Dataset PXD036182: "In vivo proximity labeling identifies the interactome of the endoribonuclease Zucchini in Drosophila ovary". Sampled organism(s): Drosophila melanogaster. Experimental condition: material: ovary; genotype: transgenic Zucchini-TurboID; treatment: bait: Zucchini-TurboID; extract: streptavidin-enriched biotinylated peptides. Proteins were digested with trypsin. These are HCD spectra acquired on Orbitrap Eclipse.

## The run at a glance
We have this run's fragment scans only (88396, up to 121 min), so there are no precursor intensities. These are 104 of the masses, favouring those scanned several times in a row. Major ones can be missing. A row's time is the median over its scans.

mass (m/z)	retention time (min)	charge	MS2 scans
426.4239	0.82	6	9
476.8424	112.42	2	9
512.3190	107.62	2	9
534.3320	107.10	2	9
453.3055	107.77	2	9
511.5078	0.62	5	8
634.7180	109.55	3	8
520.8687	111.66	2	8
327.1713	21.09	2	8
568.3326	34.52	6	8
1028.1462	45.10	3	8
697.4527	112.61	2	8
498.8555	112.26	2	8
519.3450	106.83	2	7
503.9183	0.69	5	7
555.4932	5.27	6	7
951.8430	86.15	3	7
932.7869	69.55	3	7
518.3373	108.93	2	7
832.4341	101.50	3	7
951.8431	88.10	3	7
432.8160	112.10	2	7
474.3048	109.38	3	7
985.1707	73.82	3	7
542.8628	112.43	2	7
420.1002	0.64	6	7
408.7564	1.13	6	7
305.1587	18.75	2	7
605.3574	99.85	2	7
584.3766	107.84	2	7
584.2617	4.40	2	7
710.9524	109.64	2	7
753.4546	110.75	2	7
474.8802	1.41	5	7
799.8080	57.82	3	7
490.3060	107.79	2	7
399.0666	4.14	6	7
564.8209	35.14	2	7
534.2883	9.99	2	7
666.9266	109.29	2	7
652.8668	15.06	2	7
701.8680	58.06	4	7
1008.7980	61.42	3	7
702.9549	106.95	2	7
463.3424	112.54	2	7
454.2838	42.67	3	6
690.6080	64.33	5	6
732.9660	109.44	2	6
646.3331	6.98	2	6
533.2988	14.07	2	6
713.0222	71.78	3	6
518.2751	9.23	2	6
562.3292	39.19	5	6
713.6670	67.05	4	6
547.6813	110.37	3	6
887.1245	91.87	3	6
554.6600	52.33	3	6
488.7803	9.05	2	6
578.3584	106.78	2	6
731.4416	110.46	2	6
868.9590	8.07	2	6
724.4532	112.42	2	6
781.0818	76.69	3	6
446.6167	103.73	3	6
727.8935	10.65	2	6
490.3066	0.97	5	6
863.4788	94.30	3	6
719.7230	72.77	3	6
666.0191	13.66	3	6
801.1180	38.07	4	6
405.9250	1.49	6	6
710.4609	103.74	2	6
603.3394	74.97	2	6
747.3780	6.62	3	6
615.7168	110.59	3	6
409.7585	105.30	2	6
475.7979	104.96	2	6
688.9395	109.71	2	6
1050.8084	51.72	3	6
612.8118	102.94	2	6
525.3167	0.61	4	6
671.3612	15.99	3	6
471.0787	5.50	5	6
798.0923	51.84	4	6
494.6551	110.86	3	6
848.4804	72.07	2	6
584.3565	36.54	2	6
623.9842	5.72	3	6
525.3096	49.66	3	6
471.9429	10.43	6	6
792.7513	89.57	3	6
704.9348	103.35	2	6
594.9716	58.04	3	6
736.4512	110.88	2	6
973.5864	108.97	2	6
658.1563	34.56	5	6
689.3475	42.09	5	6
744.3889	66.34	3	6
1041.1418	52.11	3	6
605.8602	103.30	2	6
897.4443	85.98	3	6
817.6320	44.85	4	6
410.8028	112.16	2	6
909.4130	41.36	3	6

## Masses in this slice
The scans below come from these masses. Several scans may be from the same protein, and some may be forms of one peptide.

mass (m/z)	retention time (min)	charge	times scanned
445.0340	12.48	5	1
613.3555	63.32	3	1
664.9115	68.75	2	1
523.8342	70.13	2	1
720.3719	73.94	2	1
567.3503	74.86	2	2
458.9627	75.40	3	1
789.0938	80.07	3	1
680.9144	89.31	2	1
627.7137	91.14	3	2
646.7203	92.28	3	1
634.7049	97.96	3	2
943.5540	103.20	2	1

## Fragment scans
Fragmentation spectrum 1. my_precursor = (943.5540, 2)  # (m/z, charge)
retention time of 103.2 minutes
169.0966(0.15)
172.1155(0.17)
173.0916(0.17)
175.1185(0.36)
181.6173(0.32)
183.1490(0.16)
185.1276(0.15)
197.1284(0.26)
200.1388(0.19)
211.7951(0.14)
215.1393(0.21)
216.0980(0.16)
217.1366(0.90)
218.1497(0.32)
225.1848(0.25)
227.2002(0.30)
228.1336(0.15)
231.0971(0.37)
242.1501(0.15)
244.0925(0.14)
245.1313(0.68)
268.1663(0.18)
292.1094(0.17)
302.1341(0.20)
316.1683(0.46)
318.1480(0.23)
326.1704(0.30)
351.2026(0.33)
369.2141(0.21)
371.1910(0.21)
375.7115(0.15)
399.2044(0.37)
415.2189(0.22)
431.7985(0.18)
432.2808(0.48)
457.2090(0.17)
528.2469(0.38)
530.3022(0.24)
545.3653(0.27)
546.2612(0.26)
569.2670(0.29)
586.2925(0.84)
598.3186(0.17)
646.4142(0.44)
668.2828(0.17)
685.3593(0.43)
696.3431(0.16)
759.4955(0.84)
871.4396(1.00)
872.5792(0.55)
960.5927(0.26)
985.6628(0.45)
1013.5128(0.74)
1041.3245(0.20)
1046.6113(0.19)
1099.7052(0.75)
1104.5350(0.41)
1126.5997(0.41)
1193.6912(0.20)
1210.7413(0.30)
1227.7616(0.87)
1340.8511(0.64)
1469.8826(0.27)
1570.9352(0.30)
Best candidate: MLATEIQNLILTITLAK
Match probability: 99%
Source protein: Envelope glycoprotein (env, D7QZ78)
Fragment assignments:
169.0966(0.15) unassigned
172.1155(0.17) unassigned
173.0916(0.17) int(AT)
175.1185(0.36) unassigned
181.6173(0.32) unassigned
183.1490(0.16) unassigned
185.1276(0.15) int(LA)
197.1284(0.26) int(LT-H2O)
200.1388(0.19) y(2)-H2O
211.7951(0.14) unassigned
215.1393(0.21) int(LT)
216.0980(0.16) unassigned
217.1366(0.90) a(2)
218.1497(0.32) y(2)
225.1848(0.25) unassigned
227.2002(0.30) unassigned
228.1336(0.15) int(NL)
231.0971(0.37) int(TE)
242.1501(0.15) int(IQ)
244.0925(0.14) unassigned
245.1313(0.68) b(2)
268.1663(0.18) unassigned
292.1094(0.17) unassigned
302.1341(0.20) int(ATE)
316.1683(0.46) b(3)
318.1480(0.23) unassigned
326.1704(0.30) unassigned
351.2026(0.33) unassigned
369.2141(0.21) unassigned
371.1910(0.21) int(EIQ)
375.7115(0.15) unassigned
399.2044(0.37) b(4)-H2O
415.2189(0.22) int(LATE)
431.7985(0.18) unassigned
432.2808(0.48) y(4)
457.2090(0.17) unassigned
528.2469(0.38) b(5)-H2O
530.3022(0.24) unassigned
545.3653(0.27) y(5)
546.2612(0.26) b(5)
569.2670(0.29) unassigned
586.2925(0.84) unassigned
598.3186(0.17) unassigned
646.4142(0.44) y(6)
668.2828(0.17) unassigned
685.3593(0.43) unassigned
696.3431(0.16) unassigned
759.4955(0.84) y(7)
871.4396(1.00) unassigned
872.5792(0.55) y(8)
960.5927(0.26) unassigned
985.6628(0.45) y(9)
1013.5128(0.74) unassigned
1041.3245(0.20) unassigned
1046.6113(0.19) unassigned
1099.7052(0.75) y(10)
1104.5350(0.41) unassigned
1126.5997(0.41) unassigned
1193.6912(0.20) unassigned
1210.7413(0.30) y(11)-NH3
1227.7616(0.87) y(11)
1340.8511(0.64) y(12)
1469.8826(0.27) y(13)
1570.9352(0.30) y(14)

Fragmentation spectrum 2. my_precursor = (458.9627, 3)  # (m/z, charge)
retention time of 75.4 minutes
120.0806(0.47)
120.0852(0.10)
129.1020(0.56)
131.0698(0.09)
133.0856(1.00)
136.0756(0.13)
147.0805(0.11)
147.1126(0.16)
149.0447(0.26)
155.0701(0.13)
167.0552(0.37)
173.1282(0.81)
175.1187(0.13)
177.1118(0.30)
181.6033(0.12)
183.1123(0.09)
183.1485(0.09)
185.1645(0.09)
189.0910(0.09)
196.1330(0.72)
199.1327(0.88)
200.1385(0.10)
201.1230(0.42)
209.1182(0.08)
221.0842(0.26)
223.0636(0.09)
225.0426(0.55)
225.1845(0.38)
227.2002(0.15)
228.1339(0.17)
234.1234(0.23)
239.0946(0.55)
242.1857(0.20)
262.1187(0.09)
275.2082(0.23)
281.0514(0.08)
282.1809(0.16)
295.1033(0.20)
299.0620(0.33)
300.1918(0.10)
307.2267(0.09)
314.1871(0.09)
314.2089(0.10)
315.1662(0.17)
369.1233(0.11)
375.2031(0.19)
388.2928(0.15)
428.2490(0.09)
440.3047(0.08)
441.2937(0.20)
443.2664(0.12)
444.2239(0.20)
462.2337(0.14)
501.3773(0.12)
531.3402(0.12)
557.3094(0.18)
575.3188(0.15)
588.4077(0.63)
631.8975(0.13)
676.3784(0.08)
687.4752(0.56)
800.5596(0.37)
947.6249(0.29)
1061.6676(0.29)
Best candidate: LSINFLVSLLKK
Match probability: 99%
Source protein: Large ribosomal subunit protein uL1 (RpL10Ab, Q9VTP4)
Fragment assignments:
120.0806(0.47) imm F
120.0852(0.10) unassigned
129.1020(0.56) y(1)-H2O
131.0698(0.09) unassigned
133.0856(1.00) unassigned
136.0756(0.13) unassigned
147.0805(0.11) unassigned
147.1126(0.16) y(1)
149.0447(0.26) unassigned
155.0701(0.13) unassigned
167.0552(0.37) unassigned
173.1282(0.81) a(2)
175.1187(0.13) unassigned
177.1118(0.30) unassigned
181.6033(0.12) unassigned
183.1123(0.09) b(2)-H2O
183.1485(0.09) unassigned
185.1645(0.09) unassigned
189.0910(0.09) unassigned
196.1330(0.72) unassigned
199.1327(0.88) unassigned
200.1385(0.10) unassigned
201.1230(0.42) b(2)
209.1182(0.08) unassigned
221.0842(0.26) unassigned
223.0636(0.09) unassigned
225.0426(0.55) unassigned
225.1845(0.38) unassigned
227.2002(0.15) unassigned
228.1339(0.17) unassigned
234.1234(0.23) unassigned
239.0946(0.55) unassigned
242.1857(0.20) unassigned
262.1187(0.09) unassigned
275.2082(0.23) y(2)
281.0514(0.08) unassigned
282.1809(0.16) int(LVS-H2O)
295.1033(0.20) unassigned
299.0620(0.33) unassigned
300.1918(0.10) int(LVS)
307.2267(0.09) unassigned
314.1871(0.09) unassigned
314.2089(0.10) b(3)
315.1662(0.17) int(SIN)
369.1233(0.11) unassigned
375.2031(0.19) int(INF)
388.2928(0.15) y(3)
428.2490(0.09) b(4)
440.3047(0.08) unassigned
441.2937(0.20) unassigned
443.2664(0.12) unassigned
444.2239(0.20) unassigned
462.2337(0.14) int(SINF)
501.3773(0.12) y(4)
531.3402(0.12) y(9)^2+
557.3094(0.18) b(5)-H2O
575.3188(0.15) b(5)
588.4077(0.63) y(5)
631.8975(0.13) unassigned
676.3784(0.08) unassigned
687.4752(0.56) y(6)
800.5596(0.37) y(7)
947.6249(0.29) y(8)
1061.6676(0.29) y(9)

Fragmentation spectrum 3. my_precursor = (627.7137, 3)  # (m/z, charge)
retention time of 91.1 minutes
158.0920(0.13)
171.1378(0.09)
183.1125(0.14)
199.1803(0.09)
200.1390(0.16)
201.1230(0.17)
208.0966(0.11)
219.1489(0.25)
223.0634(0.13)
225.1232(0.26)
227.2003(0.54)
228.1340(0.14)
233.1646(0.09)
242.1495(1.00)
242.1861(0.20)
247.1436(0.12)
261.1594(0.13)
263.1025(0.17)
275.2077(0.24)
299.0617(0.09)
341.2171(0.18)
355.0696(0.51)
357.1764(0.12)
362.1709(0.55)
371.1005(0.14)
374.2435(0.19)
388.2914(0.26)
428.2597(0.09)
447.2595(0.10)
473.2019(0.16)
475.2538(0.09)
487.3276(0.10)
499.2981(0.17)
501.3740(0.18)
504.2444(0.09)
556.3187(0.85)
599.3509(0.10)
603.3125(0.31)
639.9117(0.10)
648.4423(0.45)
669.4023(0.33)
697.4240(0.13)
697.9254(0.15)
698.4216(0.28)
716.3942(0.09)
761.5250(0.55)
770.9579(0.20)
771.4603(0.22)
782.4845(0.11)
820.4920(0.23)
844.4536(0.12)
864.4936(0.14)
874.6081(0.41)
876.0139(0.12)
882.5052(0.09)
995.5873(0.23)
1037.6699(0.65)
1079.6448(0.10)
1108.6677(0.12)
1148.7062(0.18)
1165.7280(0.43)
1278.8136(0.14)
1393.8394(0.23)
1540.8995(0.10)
Best candidate: IQVFDIQYLLFILKK
Match probability: 99%
Source protein: Protein maelstrom (mael, Q9VNS0)
Fragment assignments:
158.0920(0.13) unassigned
171.1378(0.09) unassigned
183.1125(0.14) unassigned
199.1803(0.09) unassigned
200.1390(0.16) int(QV-CO)
201.1230(0.17) unassigned
208.0966(0.11) unassigned
219.1489(0.25) int(VF-CO)
223.0634(0.13) unassigned
225.1232(0.26) b(2)-NH3
227.2003(0.54) unassigned
228.1340(0.14) int(QV)
233.1646(0.09) int(LF-CO)
242.1495(1.00) b(2)
242.1861(0.20) int(LK)
247.1436(0.12) int(VF)
261.1594(0.13) int(LF)
263.1025(0.17) int(FD)
275.2077(0.24) y(2)
299.0617(0.09) unassigned
341.2171(0.18) b(3)
355.0696(0.51) unassigned
357.1764(0.12) int(DIQ)
362.1709(0.55) int(VFD)
371.1005(0.14) unassigned
374.2435(0.19) int(LLF)
388.2914(0.26) y(3)
428.2597(0.09) unassigned
447.2595(0.10) unassigned
473.2019(0.16) unassigned
475.2538(0.09) int(VFDI)
487.3276(0.10) int(LLFI)
499.2981(0.17) unassigned
501.3740(0.18) y(4)
504.2444(0.09) int(FDIQ)
556.3187(0.85) unassigned
599.3509(0.10) unassigned
603.3125(0.31) b(5)
639.9117(0.10) y(10)^2+
648.4423(0.45) y(5)
669.4023(0.33) unassigned
697.4240(0.13) y(11)^2+
697.9254(0.15) y(11)^2+ iso1
698.4216(0.28) unassigned
716.3942(0.09) b(6)
761.5250(0.55) y(6)
770.9579(0.20) y(12)^2+
771.4603(0.22) y(12)^2+ iso1
782.4845(0.11) unassigned
820.4920(0.23) y(13)^2+
844.4536(0.12) b(7)
864.4936(0.14) unassigned
874.6081(0.41) y(7)
876.0139(0.12) y(14)-NH3^2+
882.5052(0.09) unassigned
995.5873(0.23) unassigned
1037.6699(0.65) y(8)
1079.6448(0.10) unassigned
1108.6677(0.12) unassigned
1148.7062(0.18) y(9)-NH3
1165.7280(0.43) y(9)
1278.8136(0.14) y(10)
1393.8394(0.23) y(11)
1540.8995(0.10) y(12)

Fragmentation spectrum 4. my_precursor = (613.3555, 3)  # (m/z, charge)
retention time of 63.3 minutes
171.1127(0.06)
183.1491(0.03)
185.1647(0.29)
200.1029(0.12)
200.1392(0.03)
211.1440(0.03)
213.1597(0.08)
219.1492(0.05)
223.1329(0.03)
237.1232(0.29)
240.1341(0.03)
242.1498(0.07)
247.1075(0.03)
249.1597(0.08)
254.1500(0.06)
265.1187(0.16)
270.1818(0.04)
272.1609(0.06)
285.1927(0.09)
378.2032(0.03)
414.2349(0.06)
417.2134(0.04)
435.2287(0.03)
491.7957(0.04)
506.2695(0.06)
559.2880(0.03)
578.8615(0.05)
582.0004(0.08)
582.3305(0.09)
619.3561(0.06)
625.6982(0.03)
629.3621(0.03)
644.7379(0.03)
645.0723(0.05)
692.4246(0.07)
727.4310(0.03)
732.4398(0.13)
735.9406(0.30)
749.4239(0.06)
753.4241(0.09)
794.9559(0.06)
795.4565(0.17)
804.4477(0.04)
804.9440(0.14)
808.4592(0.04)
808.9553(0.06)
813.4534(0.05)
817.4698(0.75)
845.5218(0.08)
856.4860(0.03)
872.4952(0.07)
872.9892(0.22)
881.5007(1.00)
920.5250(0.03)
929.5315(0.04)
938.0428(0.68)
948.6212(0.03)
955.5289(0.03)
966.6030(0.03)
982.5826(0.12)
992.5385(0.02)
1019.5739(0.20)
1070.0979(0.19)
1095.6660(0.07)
Best candidate: VLQSDSIIHILIAYPR
Match probability: 99%
Source protein: Envelope glycoprotein (env, D7QZ78)
Fragment assignments:
171.1127(0.06) unassigned
183.1491(0.03) unassigned
185.1647(0.29) a(2)
200.1029(0.12) unassigned
200.1392(0.03) unassigned
211.1440(0.03) unassigned
213.1597(0.08) b(2)
219.1492(0.05) unassigned
223.1329(0.03) unassigned
237.1232(0.29) unassigned
240.1341(0.03) unassigned
242.1498(0.07) unassigned
247.1075(0.03) unassigned
249.1597(0.08) unassigned
254.1500(0.06) unassigned
265.1187(0.16) unassigned
270.1818(0.04) unassigned
272.1609(0.06) unassigned
285.1927(0.09) unassigned
378.2032(0.03) unassigned
414.2349(0.06) unassigned
417.2134(0.04) unassigned
435.2287(0.03) unassigned
491.7957(0.04) y(8)^2+
506.2695(0.06) y(4)
559.2880(0.03) unassigned
578.8615(0.05) unassigned
582.0004(0.08) unassigned
582.3305(0.09) unassigned
619.3561(0.06) y(5)
625.6982(0.03) unassigned
629.3621(0.03) unassigned
644.7379(0.03) unassigned
645.0723(0.05) unassigned
692.4246(0.07) unassigned
727.4310(0.03) unassigned
732.4398(0.13) y(6)
735.9406(0.30) unassigned
749.4239(0.06) y(13)^2+
753.4241(0.09) unassigned
794.9559(0.06) unassigned
795.4565(0.17) unassigned
804.4477(0.04) y(14)-H2O^2+
804.9440(0.14) y(14)-NH3^2+
808.4592(0.04) unassigned
808.9553(0.06) unassigned
813.4534(0.05) y(14)^2+
817.4698(0.75) unassigned
845.5218(0.08) y(7)
856.4860(0.03) unassigned
872.4952(0.07) unassigned
872.9892(0.22) unassigned
881.5007(1.00) unassigned
920.5250(0.03) unassigned
929.5315(0.04) unassigned
938.0428(0.68) unassigned
948.6212(0.03) unassigned
955.5289(0.03) unassigned
966.6030(0.03) unassigned
982.5826(0.12) y(8)
992.5385(0.02) unassigned
1019.5739(0.20) unassigned
1070.0979(0.19) unassigned
1095.6660(0.07) y(9)

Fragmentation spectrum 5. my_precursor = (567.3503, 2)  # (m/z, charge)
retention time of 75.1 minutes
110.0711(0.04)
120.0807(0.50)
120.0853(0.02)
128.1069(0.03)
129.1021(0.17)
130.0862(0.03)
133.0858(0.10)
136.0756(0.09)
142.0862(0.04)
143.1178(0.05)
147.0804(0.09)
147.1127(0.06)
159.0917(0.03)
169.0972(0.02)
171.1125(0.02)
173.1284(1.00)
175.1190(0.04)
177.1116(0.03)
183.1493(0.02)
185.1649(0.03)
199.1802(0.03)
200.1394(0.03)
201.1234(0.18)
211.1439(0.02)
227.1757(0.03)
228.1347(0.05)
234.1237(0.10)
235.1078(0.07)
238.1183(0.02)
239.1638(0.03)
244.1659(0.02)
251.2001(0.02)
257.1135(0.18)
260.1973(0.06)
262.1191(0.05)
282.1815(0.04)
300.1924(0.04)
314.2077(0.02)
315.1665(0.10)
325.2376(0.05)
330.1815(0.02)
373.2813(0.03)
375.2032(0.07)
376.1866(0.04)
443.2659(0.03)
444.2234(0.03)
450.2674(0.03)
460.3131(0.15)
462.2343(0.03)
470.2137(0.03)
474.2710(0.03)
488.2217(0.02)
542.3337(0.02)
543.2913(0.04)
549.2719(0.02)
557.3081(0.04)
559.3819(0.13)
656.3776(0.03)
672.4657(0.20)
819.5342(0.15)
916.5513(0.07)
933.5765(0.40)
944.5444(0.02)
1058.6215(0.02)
Compared with scan 2, the neutral mass is about 241.18 Da lighter. The peaks in common include scan 2's y(1). Shifted by that mass: that scan's y(4) to 260.1973 (y(2) here), y(7) to 559.3819 (y(5) here).
Best candidate: SINFLVSLLK
Match probability: 99%
Source protein: Large ribosomal subunit protein uL1 (RpL10Ab, Q9VTP4)
Fragment assignments:
110.0711(0.04) unassigned
120.0807(0.50) imm F
120.0853(0.02) unassigned
128.1069(0.03) unassigned
129.1021(0.17) y(1)-H2O
130.0862(0.03) y(1)-NH3
133.0858(0.10) unassigned
136.0756(0.09) unassigned
142.0862(0.04) unassigned
143.1178(0.05) unassigned
147.0804(0.09) unassigned
147.1127(0.06) y(1)
159.0917(0.03) unassigned
169.0972(0.02) unassigned
171.1125(0.02) unassigned
173.1284(1.00) a(2)
175.1190(0.04) unassigned
177.1116(0.03) unassigned
183.1493(0.02) unassigned
185.1649(0.03) unassigned
199.1802(0.03) int(LL-CO)
200.1394(0.03) int(IN-CO)
201.1234(0.18) b(2)
211.1439(0.02) unassigned
227.1757(0.03) int(LL)
228.1347(0.05) int(IN)
234.1237(0.10) int(NF-CO)
235.1078(0.07) unassigned
238.1183(0.02) unassigned
239.1638(0.03) unassigned
244.1659(0.02) unassigned
251.2001(0.02) unassigned
257.1135(0.18) unassigned
260.1973(0.06) y(2)
262.1191(0.05) int(NF)
282.1815(0.04) int(LVS-H2O)
300.1924(0.04) int(LVS)
314.2077(0.02) int(SLL)
315.1665(0.10) b(3)
325.2376(0.05) unassigned
330.1815(0.02) unassigned
373.2813(0.03) y(3)
375.2032(0.07) int(INF)
376.1866(0.04) unassigned
443.2659(0.03) unassigned
444.2234(0.03) b(4)-H2O
450.2674(0.03) unassigned
460.3131(0.15) y(4)
462.2343(0.03) b(4)
470.2137(0.03) unassigned
474.2710(0.03) int(NFLV)
488.2217(0.02) unassigned
542.3337(0.02) unassigned
543.2913(0.04) unassigned
549.2719(0.02) unassigned
557.3081(0.04) b(5)-H2O
559.3819(0.13) y(5)
656.3776(0.03) b(6)-H2O
672.4657(0.20) y(6)
819.5342(0.15) y(7)
916.5513(0.07) y(8)-NH3
933.5765(0.40) y(8)
944.5444(0.02) unassigned
1058.6215(0.02) unassigned

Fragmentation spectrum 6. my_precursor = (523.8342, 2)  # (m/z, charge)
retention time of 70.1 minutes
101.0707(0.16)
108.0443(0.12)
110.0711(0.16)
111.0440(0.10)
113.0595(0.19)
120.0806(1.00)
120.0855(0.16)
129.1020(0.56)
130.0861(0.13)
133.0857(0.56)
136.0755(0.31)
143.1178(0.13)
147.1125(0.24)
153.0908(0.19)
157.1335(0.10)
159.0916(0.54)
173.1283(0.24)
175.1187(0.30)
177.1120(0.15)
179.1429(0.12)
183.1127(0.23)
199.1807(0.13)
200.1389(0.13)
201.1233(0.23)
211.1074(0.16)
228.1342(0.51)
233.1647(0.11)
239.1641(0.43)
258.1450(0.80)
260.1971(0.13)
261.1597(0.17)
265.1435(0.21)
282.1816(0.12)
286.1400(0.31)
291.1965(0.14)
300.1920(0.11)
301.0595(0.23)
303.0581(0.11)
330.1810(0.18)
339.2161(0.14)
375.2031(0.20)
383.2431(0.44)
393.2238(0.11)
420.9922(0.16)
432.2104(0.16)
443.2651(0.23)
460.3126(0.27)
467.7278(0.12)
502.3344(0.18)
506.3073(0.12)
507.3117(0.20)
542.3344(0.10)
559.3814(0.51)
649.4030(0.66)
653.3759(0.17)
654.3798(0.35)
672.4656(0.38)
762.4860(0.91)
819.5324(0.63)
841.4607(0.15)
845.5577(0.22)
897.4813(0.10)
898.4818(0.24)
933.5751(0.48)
Compared with scan 5, this peptide measures about 87.03 Da lighter. Recurring here: that scan's y(1), y(2), y(4), y(5), y(6), y(7) and y(8). Moved by the same mass: that scan's b(3) to 228.1342 (b(2) here), b(4) to 375.2031 (b(3) here).
Best candidate: INFLVSLLK
Match probability: 99%
Source protein: Large ribosomal subunit protein uL1 (RpL10Ab, Q9VTP4)
Fragment assignments:
101.0707(0.16) unassigned
108.0443(0.12) unassigned
110.0711(0.16) unassigned
111.0440(0.10) unassigned
113.0595(0.19) unassigned
120.0806(1.00) imm F
120.0855(0.16) unassigned
129.1020(0.56) y(1)-H2O
130.0861(0.13) y(1)-NH3
133.0857(0.56) unassigned
136.0755(0.31) unassigned
143.1178(0.13) unassigned
147.1125(0.24) y(1)
153.0908(0.19) unassigned
157.1335(0.10) unassigned
159.0916(0.54) unassigned
173.1283(0.24) unassigned
175.1187(0.30) unassigned
177.1120(0.15) unassigned
179.1429(0.12) unassigned
183.1127(0.23) unassigned
199.1807(0.13) unassigned
200.1389(0.13) a(2)
201.1233(0.23) unassigned
211.1074(0.16) b(2)-NH3
228.1342(0.51) b(2)
233.1647(0.11) unassigned
239.1641(0.43) unassigned
258.1450(0.80) unassigned
260.1971(0.13) y(2)
261.1597(0.17) unassigned
265.1435(0.21) unassigned
282.1816(0.12) int(LVS-H2O)
286.1400(0.31) unassigned
291.1965(0.14) unassigned
300.1920(0.11) int(LVS)
301.0595(0.23) unassigned
303.0581(0.11) unassigned
330.1810(0.18) unassigned
339.2161(0.14) unassigned
375.2031(0.20) b(3)
383.2431(0.44) unassigned
393.2238(0.11) unassigned
420.9922(0.16) unassigned
432.2104(0.16) unassigned
443.2651(0.23) unassigned
460.3126(0.27) y(4)
467.7278(0.12) unassigned
502.3344(0.18) unassigned
506.3073(0.12) unassigned
507.3117(0.20) unassigned
542.3344(0.10) unassigned
559.3814(0.51) y(5)
649.4030(0.66) unassigned
653.3759(0.17) unassigned
654.3798(0.35) unassigned
672.4656(0.38) y(6)
762.4860(0.91) unassigned
819.5324(0.63) y(7)
841.4607(0.15) unassigned
845.5577(0.22) unassigned
897.4813(0.10) unassigned
898.4818(0.24) unassigned
933.5751(0.48) y(8)

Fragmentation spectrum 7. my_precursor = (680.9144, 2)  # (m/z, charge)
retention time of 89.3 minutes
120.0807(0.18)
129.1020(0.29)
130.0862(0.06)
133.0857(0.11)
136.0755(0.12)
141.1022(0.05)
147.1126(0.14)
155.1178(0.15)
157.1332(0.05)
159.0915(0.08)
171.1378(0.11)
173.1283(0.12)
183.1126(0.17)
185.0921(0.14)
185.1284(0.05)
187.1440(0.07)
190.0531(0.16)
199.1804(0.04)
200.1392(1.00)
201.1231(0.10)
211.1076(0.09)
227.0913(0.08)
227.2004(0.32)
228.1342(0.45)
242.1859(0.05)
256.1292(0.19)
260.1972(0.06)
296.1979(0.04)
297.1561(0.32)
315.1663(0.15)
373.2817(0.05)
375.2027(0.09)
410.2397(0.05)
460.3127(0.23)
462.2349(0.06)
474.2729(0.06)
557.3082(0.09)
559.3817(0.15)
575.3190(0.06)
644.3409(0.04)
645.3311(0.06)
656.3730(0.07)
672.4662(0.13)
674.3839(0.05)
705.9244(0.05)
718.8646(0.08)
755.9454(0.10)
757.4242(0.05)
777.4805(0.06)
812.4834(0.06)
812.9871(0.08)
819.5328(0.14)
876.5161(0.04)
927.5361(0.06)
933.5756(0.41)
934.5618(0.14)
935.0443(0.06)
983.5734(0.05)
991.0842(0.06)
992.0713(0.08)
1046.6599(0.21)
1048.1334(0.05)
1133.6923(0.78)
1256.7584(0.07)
Compared with scan 5, the neutral mass is about 227.13 Da heavier. Recurring here: scan 5's y(1), y(2), y(3), y(4), y(5), y(6), y(7) and y(8).
Best candidate: NLSINFLVSLLK
Match probability: 99%
Source protein: Large ribosomal subunit protein uL1 (RpL10Ab, Q9VTP4)
Fragment assignments:
120.0807(0.18) imm F
129.1020(0.29) y(1)-H2O
130.0862(0.06) y(1)-NH3
133.0857(0.11) unassigned
136.0755(0.12) unassigned
141.1022(0.05) unassigned
147.1126(0.14) y(1)
155.1178(0.15) unassigned
157.1332(0.05) unassigned
159.0915(0.08) unassigned
171.1378(0.11) unassigned
173.1283(0.12) int(LS-CO)
183.1126(0.17) int(LS-H2O)
185.0921(0.14) unassigned
185.1284(0.05) unassigned
187.1440(0.07) unassigned
190.0531(0.16) unassigned
199.1804(0.04) unassigned
200.1392(1.00) a(2)
201.1231(0.10) int(LS)
211.1076(0.09) b(2)-NH3
227.0913(0.08) unassigned
227.2004(0.32) unassigned
228.1342(0.45) b(2)
242.1859(0.05) y(2)-H2O
256.1292(0.19) unassigned
260.1972(0.06) y(2)
296.1979(0.04) unassigned
297.1561(0.32) b(3)-H2O
315.1663(0.15) b(3)
373.2817(0.05) y(3)
375.2027(0.09) int(INF)
410.2397(0.05) b(4)-H2O
460.3127(0.23) y(4)
462.2349(0.06) int(SINF)
474.2729(0.06) int(NFLV)
557.3082(0.09) unassigned
559.3817(0.15) y(5)
575.3190(0.06) unassigned
644.3409(0.04) unassigned
645.3311(0.06) unassigned
656.3730(0.07) unassigned
672.4662(0.13) y(6)
674.3839(0.05) unassigned
705.9244(0.05) unassigned
718.8646(0.08) unassigned
755.9454(0.10) unassigned
757.4242(0.05) unassigned
777.4805(0.06) unassigned
812.4834(0.06) unassigned
812.9871(0.08) unassigned
819.5328(0.14) y(7)
876.5161(0.04) unassigned
927.5361(0.06) unassigned
933.5756(0.41) y(8)
934.5618(0.14) unassigned
935.0443(0.06) unassigned
983.5734(0.05) unassigned
991.0842(0.06) unassigned
992.0713(0.08) unassigned
1046.6599(0.21) y(9)
1048.1334(0.05) unassigned
1133.6923(0.78) y(10)
1256.7584(0.07) unassigned

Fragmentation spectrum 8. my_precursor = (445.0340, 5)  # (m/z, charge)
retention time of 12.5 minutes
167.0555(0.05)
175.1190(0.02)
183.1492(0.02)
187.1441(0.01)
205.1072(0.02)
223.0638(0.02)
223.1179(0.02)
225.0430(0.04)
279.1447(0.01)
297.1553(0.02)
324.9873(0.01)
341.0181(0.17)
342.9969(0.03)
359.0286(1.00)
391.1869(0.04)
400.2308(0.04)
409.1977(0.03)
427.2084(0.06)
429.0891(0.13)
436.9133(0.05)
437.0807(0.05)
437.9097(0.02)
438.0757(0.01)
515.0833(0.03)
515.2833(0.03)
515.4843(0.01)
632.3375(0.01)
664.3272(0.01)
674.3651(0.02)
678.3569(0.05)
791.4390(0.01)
Best candidate: unknown

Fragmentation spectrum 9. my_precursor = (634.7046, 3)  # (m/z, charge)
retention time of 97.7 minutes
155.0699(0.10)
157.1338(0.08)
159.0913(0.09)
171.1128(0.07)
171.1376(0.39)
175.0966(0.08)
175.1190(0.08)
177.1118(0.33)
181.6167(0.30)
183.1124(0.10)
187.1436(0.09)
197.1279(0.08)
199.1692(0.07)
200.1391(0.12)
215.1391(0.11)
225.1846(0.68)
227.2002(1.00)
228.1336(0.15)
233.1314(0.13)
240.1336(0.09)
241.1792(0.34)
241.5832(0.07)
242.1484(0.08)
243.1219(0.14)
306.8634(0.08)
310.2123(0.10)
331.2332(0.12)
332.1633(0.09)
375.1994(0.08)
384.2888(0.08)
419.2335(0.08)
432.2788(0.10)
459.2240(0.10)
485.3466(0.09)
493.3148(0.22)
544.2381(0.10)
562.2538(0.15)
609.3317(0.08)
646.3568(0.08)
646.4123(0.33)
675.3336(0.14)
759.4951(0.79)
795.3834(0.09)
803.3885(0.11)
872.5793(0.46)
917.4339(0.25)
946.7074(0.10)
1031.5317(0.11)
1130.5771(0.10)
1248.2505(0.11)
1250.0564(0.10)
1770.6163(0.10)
Best candidate: MLSTEIQNLILTITLAK
Match probability: 85%
Alternatives: M[+15.9949]LATEIQNLILTITLAK, probability 5%
Fragment assignments for the leading candidate:
155.0699(0.10) unassigned
157.1338(0.08) unassigned
159.0913(0.09) unassigned
171.1128(0.07) unassigned
171.1376(0.39) unassigned
175.0966(0.08) unassigned
175.1190(0.08) unassigned
177.1118(0.33) unassigned
181.6167(0.30) unassigned
183.1124(0.10) unassigned
187.1436(0.09) unassigned
197.1279(0.08) unassigned
199.1692(0.07) unassigned
200.1391(0.12) y(2)-H2O
215.1391(0.11) unassigned
225.1846(0.68) unassigned
227.2002(1.00) unassigned
228.1336(0.15) unassigned
233.1314(0.13) unassigned
240.1336(0.09) unassigned
241.1792(0.34) unassigned
241.5832(0.07) unassigned
242.1484(0.08) unassigned
243.1219(0.14) unassigned
306.8634(0.08) unassigned
310.2123(0.10) unassigned
331.2332(0.12) y(3)
332.1633(0.09) b(3)
375.1994(0.08) unassigned
384.2888(0.08) unassigned
419.2335(0.08) unassigned
432.2788(0.10) y(4)
459.2240(0.10) unassigned
485.3466(0.09) unassigned
493.3148(0.22) unassigned
544.2381(0.10) b(5)-H2O
562.2538(0.15) b(5)
609.3317(0.08) unassigned
646.3568(0.08) unassigned
646.4123(0.33) y(6)
675.3336(0.14) b(6)
759.4951(0.79) y(7)
795.3834(0.09) unassigned
803.3885(0.11) b(7)
872.5793(0.46) y(8)
917.4339(0.25) b(8)
946.7074(0.10) unassigned
1031.5317(0.11) unassigned
1130.5771(0.10) unassigned
1248.2505(0.11) unassigned
1250.0564(0.10) unassigned
1770.6163(0.10) unassigned

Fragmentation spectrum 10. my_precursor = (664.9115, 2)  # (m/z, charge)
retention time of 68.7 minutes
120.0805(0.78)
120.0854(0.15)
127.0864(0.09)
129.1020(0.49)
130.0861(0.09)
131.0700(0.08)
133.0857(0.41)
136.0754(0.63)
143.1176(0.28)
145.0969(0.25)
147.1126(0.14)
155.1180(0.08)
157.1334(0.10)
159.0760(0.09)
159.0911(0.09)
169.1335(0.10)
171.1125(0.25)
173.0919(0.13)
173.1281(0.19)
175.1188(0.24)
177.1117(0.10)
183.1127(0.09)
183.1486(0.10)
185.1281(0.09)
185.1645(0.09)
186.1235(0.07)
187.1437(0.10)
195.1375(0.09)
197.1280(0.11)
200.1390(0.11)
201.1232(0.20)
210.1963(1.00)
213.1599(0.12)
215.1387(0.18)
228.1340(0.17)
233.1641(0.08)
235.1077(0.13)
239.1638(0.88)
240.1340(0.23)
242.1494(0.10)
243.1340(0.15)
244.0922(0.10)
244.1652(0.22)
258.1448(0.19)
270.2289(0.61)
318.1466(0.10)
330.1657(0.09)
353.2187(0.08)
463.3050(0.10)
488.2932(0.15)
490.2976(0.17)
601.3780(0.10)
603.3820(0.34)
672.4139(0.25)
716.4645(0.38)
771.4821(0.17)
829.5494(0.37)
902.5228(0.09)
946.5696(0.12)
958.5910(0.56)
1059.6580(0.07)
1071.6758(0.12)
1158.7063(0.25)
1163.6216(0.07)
Best candidate: VASIEILLTTIR
Match probability: 99%
Source protein: Insulin receptor substrate 1 (chico, Q9XTN2)
Fragment assignments:
120.0805(0.78) unassigned
120.0854(0.15) unassigned
127.0864(0.09) unassigned
129.1020(0.49) unassigned
130.0861(0.09) unassigned
131.0700(0.08) unassigned
133.0857(0.41) unassigned
136.0754(0.63) unassigned
143.1176(0.28) a(2)
145.0969(0.25) unassigned
147.1126(0.14) unassigned
155.1180(0.08) unassigned
157.1334(0.10) unassigned
159.0760(0.09) unassigned
159.0911(0.09) unassigned
169.1335(0.10) unassigned
171.1125(0.25) b(2)
173.0919(0.13) unassigned
173.1281(0.19) unassigned
175.1188(0.24) y(1)
177.1117(0.10) unassigned
183.1127(0.09) unassigned
183.1486(0.10) unassigned
185.1281(0.09) unassigned
185.1645(0.09) unassigned
186.1235(0.07) unassigned
187.1437(0.10) unassigned
195.1375(0.09) unassigned
197.1280(0.11) unassigned
200.1390(0.11) unassigned
201.1232(0.20) unassigned
210.1963(1.00) unassigned
213.1599(0.12) unassigned
215.1387(0.18) unassigned
228.1340(0.17) unassigned
233.1641(0.08) unassigned
235.1077(0.13) unassigned
239.1638(0.88) unassigned
240.1340(0.23) b(3)-H2O
242.1494(0.10) unassigned
243.1340(0.15) unassigned
244.0922(0.10) unassigned
244.1652(0.22) unassigned
258.1448(0.19) b(3)
270.2289(0.61) unassigned
318.1466(0.10) unassigned
330.1657(0.09) int(SIE)
353.2187(0.08) b(4)-H2O
463.3050(0.10) unassigned
488.2932(0.15) unassigned
490.2976(0.17) y(4)
601.3780(0.10) unassigned
603.3820(0.34) y(5)
672.4139(0.25) unassigned
716.4645(0.38) y(6)
771.4821(0.17) unassigned
829.5494(0.37) y(7)
902.5228(0.09) unassigned
946.5696(0.12) unassigned
958.5910(0.56) y(8)
1059.6580(0.07) unassigned
1071.6758(0.12) y(9)
1158.7063(0.25) y(10)
1163.6216(0.07) unassigned
Probably co-isolated: TADQISSLEHTTLVSGLMVALAGGKR (4+, m/z 664.61): b(2) 173.0919, y(5) 488.2932, y(6) 601.3780, y(7) 672.4139, y(8) 771.4821, y(9) 902.5228

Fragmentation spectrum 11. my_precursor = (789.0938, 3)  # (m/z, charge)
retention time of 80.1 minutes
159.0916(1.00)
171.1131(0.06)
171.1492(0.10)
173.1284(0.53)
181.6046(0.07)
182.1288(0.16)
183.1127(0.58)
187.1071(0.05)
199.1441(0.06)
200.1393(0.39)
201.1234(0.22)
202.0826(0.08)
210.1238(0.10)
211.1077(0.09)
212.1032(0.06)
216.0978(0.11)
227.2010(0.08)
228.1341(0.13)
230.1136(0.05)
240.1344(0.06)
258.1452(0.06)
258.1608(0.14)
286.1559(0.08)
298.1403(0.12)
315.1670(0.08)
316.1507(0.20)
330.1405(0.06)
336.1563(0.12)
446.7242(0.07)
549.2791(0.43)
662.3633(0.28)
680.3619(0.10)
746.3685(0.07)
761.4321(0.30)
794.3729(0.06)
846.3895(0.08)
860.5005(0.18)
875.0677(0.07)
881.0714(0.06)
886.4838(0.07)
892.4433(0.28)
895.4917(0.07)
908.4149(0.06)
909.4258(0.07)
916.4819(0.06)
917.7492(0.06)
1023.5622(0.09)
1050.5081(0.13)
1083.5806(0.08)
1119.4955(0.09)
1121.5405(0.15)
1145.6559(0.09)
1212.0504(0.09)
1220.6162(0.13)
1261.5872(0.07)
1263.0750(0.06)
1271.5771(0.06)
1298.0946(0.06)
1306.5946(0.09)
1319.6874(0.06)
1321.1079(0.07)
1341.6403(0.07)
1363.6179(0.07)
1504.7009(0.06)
Best candidate: SLDFLGTALKVVAGTPDASDFLK
Match probability: 90%
Source protein: Envelope glycoprotein (env, D7QZ78)
Fragment assignments:
159.0916(1.00) unassigned
171.1131(0.06) unassigned
171.1492(0.10) unassigned
173.1284(0.53) a(2)
181.6046(0.07) unassigned
182.1288(0.16) unassigned
183.1127(0.58) b(2)-H2O
187.1071(0.05) unassigned
199.1441(0.06) unassigned
200.1393(0.39) unassigned
201.1234(0.22) b(2)
202.0826(0.08) unassigned
210.1238(0.10) unassigned
211.1077(0.09) unassigned
212.1032(0.06) int(GTA-H2O)
216.0978(0.11) unassigned
227.2010(0.08) unassigned
228.1341(0.13) int(VAG)
230.1136(0.05) int(GTA)
240.1344(0.06) unassigned
258.1452(0.06) unassigned
258.1608(0.14) unassigned
286.1559(0.08) unassigned
298.1403(0.12) b(3)-H2O
315.1670(0.08) unassigned
316.1507(0.20) b(3)
330.1405(0.06) unassigned
336.1563(0.12) unassigned
446.7242(0.07) y(8)^2+
549.2791(0.43) unassigned
662.3633(0.28) unassigned
680.3619(0.10) y(6)
746.3685(0.07) unassigned
761.4321(0.30) unassigned
794.3729(0.06) unassigned
846.3895(0.08) unassigned
860.5005(0.18) unassigned
875.0677(0.07) unassigned
881.0714(0.06) unassigned
886.4838(0.07) y(18)-H2O^2+
892.4433(0.28) y(8)
895.4917(0.07) y(18)^2+
908.4149(0.06) unassigned
909.4258(0.07) unassigned
916.4819(0.06) unassigned
917.7492(0.06) unassigned
1023.5622(0.09) unassigned
1050.5081(0.13) y(10)
1083.5806(0.08) unassigned
1119.4955(0.09) unassigned
1121.5405(0.15) y(11)
1145.6559(0.09) b(11)
1212.0504(0.09) unassigned
1220.6162(0.13) y(12)
1261.5872(0.07) unassigned
1263.0750(0.06) unassigned
1271.5771(0.06) unassigned
1298.0946(0.06) unassigned
1306.5946(0.09) unassigned
1319.6874(0.06) y(13)
1321.1079(0.07) unassigned
1341.6403(0.07) unassigned
1363.6179(0.07) unassigned
1504.7009(0.06) unassigned

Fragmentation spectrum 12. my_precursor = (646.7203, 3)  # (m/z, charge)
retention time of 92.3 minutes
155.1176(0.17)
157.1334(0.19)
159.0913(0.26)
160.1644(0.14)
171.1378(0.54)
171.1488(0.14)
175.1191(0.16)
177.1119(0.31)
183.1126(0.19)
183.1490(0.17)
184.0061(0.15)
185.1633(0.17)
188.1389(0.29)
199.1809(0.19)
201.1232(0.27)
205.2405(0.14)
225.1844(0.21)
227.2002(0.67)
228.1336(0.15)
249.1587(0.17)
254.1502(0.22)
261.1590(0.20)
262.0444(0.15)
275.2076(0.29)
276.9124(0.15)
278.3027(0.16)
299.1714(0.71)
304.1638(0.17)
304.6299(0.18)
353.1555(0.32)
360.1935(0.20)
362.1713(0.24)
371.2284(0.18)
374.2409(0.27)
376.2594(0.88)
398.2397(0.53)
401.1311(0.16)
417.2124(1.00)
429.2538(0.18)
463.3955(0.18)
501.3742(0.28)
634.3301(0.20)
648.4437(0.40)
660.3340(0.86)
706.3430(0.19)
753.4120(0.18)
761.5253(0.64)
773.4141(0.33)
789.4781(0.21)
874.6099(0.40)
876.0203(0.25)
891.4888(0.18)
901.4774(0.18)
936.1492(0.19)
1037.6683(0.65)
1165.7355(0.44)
Relative to scan 3, this peptide measures about 57.02 Da heavier. The peaks in common include that scan's y(2), y(4), y(5), y(6), y(7), y(8) and y(9). Moved by the same mass: scan 3's b(2) to 299.1714, b(3) to 398.2397, b(5) to 660.3340, b(6) to 773.4141, b(7) to 901.4774.
Best candidate: [+57.0215]-IQVFDIQYLLFILKK
Match probability: 75%
Source protein: Protein maelstrom (mael, Q9VNS0), if the peptide is right
Fragment assignments:
155.1176(0.17) unassigned
157.1334(0.19) unassigned
159.0913(0.26) unassigned
160.1644(0.14) unassigned
171.1378(0.54) unassigned
171.1488(0.14) unassigned
175.1191(0.16) unassigned
177.1119(0.31) unassigned
183.1126(0.19) unassigned
183.1490(0.17) unassigned
184.0061(0.15) unassigned
185.1633(0.17) unassigned
188.1389(0.29) unassigned
199.1809(0.19) unassigned
201.1232(0.27) unassigned
205.2405(0.14) unassigned
225.1844(0.21) unassigned
227.2002(0.67) unassigned
228.1336(0.15) unassigned
249.1587(0.17) unassigned
254.1502(0.22) unassigned
261.1590(0.20) unassigned
262.0444(0.15) unassigned
275.2076(0.29) y(2)
276.9124(0.15) unassigned
278.3027(0.16) unassigned
299.1714(0.71) b(2)
304.1638(0.17) unassigned
304.6299(0.18) unassigned
353.1555(0.32) unassigned
360.1935(0.20) unassigned
362.1713(0.24) int(VFD)
371.2284(0.18) unassigned
374.2409(0.27) int(LLF)
376.2594(0.88) unassigned
398.2397(0.53) b(3)
401.1311(0.16) unassigned
417.2124(1.00) unassigned
429.2538(0.18) unassigned
463.3955(0.18) unassigned
501.3742(0.28) y(4)
634.3301(0.20) unassigned
648.4437(0.40) y(5)
660.3340(0.86) b(5)
706.3430(0.19) unassigned
753.4120(0.18) unassigned
761.5253(0.64) y(6)
773.4141(0.33) b(6)
789.4781(0.21) unassigned
874.6099(0.40) y(7)
876.0203(0.25) unassigned
891.4888(0.18) unassigned
901.4774(0.18) b(7)
936.1492(0.19) unassigned
1037.6683(0.65) y(8)
1165.7355(0.44) y(9)

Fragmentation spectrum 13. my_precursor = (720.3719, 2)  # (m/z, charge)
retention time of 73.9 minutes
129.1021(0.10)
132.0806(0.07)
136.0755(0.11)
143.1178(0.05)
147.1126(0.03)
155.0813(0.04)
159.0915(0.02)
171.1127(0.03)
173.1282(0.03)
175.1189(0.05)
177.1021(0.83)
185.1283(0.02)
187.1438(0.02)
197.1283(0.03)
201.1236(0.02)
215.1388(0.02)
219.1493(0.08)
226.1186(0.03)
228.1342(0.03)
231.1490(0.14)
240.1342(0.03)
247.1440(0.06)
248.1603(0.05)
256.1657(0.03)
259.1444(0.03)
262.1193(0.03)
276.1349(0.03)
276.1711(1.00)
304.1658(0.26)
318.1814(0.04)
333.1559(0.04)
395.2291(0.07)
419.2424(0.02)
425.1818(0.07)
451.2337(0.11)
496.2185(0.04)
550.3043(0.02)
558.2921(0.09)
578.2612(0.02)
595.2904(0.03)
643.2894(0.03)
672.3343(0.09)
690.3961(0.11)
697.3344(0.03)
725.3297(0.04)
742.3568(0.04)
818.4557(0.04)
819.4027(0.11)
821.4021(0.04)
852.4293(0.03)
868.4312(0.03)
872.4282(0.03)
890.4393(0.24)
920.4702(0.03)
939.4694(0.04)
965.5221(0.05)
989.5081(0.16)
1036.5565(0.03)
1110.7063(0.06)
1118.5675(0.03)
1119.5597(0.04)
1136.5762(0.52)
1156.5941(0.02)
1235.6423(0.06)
Best candidate: [+57.0215]-FVFVAFNYFTK
Match probability: 80%
Source protein: Protein maelstrom (mael, Q9VNS0), if the peptide is right
Fragment assignments:
129.1021(0.10) y(1)-H2O
132.0806(0.07) unassigned
136.0755(0.11) imm Y
143.1178(0.05) int(VA-CO)
147.1126(0.03) y(1)
155.0813(0.04) unassigned
159.0915(0.02) unassigned
171.1127(0.03) int(VA)
173.1282(0.03) unassigned
175.1189(0.05) unassigned
177.1021(0.83) a(1)
185.1283(0.02) unassigned
187.1438(0.02) unassigned
197.1283(0.03) unassigned
201.1236(0.02) unassigned
215.1388(0.02) unassigned
219.1493(0.08) int(VF-CO)
226.1186(0.03) unassigned
228.1342(0.03) unassigned
231.1490(0.14) unassigned
240.1342(0.03) unassigned
247.1440(0.06) int(VF)
248.1603(0.05) y(2)
256.1657(0.03) unassigned
259.1444(0.03) unassigned
262.1193(0.03) int(FN)
276.1349(0.03) unassigned
276.1711(1.00) a(2)
304.1658(0.26) b(2)
318.1814(0.04) int(FVA)
333.1559(0.04) int(AFN)
395.2291(0.07) y(3)
419.2424(0.02) unassigned
425.1818(0.07) int(FNY)
451.2337(0.11) b(3)
496.2185(0.04) int(AFNY)
550.3043(0.02) b(4)
558.2921(0.09) y(4)
578.2612(0.02) unassigned
595.2904(0.03) unassigned
643.2894(0.03) unassigned
672.3343(0.09) y(5)
690.3961(0.11) unassigned
697.3344(0.03) unassigned
725.3297(0.04) unassigned
742.3568(0.04) unassigned
818.4557(0.04) unassigned
819.4027(0.11) y(6)
821.4021(0.04) unassigned
852.4293(0.03) unassigned
868.4312(0.03) unassigned
872.4282(0.03) y(7)-H2O
890.4393(0.24) y(7)
920.4702(0.03) unassigned
939.4694(0.04) unassigned
965.5221(0.05) unassigned
989.5081(0.16) y(8)
1036.5565(0.03) unassigned
1110.7063(0.06) unassigned
1118.5675(0.03) y(9)-H2O
1119.5597(0.04) y(9)-NH3
1136.5762(0.52) y(9)
1156.5941(0.02) unassigned
1235.6423(0.06) y(10)

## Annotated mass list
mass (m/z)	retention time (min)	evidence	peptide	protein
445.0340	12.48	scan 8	no label	-
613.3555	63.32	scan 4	VLQSDSIIHILIAYPR	env
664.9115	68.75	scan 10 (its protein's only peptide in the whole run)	VASIEILLTTIR	chico (rests on one peptide)
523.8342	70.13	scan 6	INFLVSLLK	RpL10Ab
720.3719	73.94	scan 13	[+57.0215]-FVFVAFNYFTK (uncertain)	mael, if the peptide is right
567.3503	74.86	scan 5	SINFLVSLLK	RpL10Ab
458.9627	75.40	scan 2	LSINFLVSLLKK	RpL10Ab
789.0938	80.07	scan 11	SLDFLGTALKVVAGTPDASDFLK	env
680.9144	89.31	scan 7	NLSINFLVSLLK	RpL10Ab
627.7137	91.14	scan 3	IQVFDIQYLLFILKK	mael
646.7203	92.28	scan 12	[+57.0215]-IQVFDIQYLLFILKK (uncertain)	mael, if the peptide is right
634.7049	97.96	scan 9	MLSTEIQNLILTITLAK	-
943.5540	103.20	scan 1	MLATEIQNLILTITLAK	env

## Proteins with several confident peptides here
- Scans 1, 4 and 11: 3 peptides of Envelope glycoprotein (env, D7QZ78). These scans cover residues 100-122, 182-198 and 233-248 of its 486 residues.
- Scans 2, 5, 6 and 7: 4 peptides of Large ribosomal subunit protein uL1 (RpL10Ab, Q9VTP4). These scans cover residues 184-196 of its 217 residues.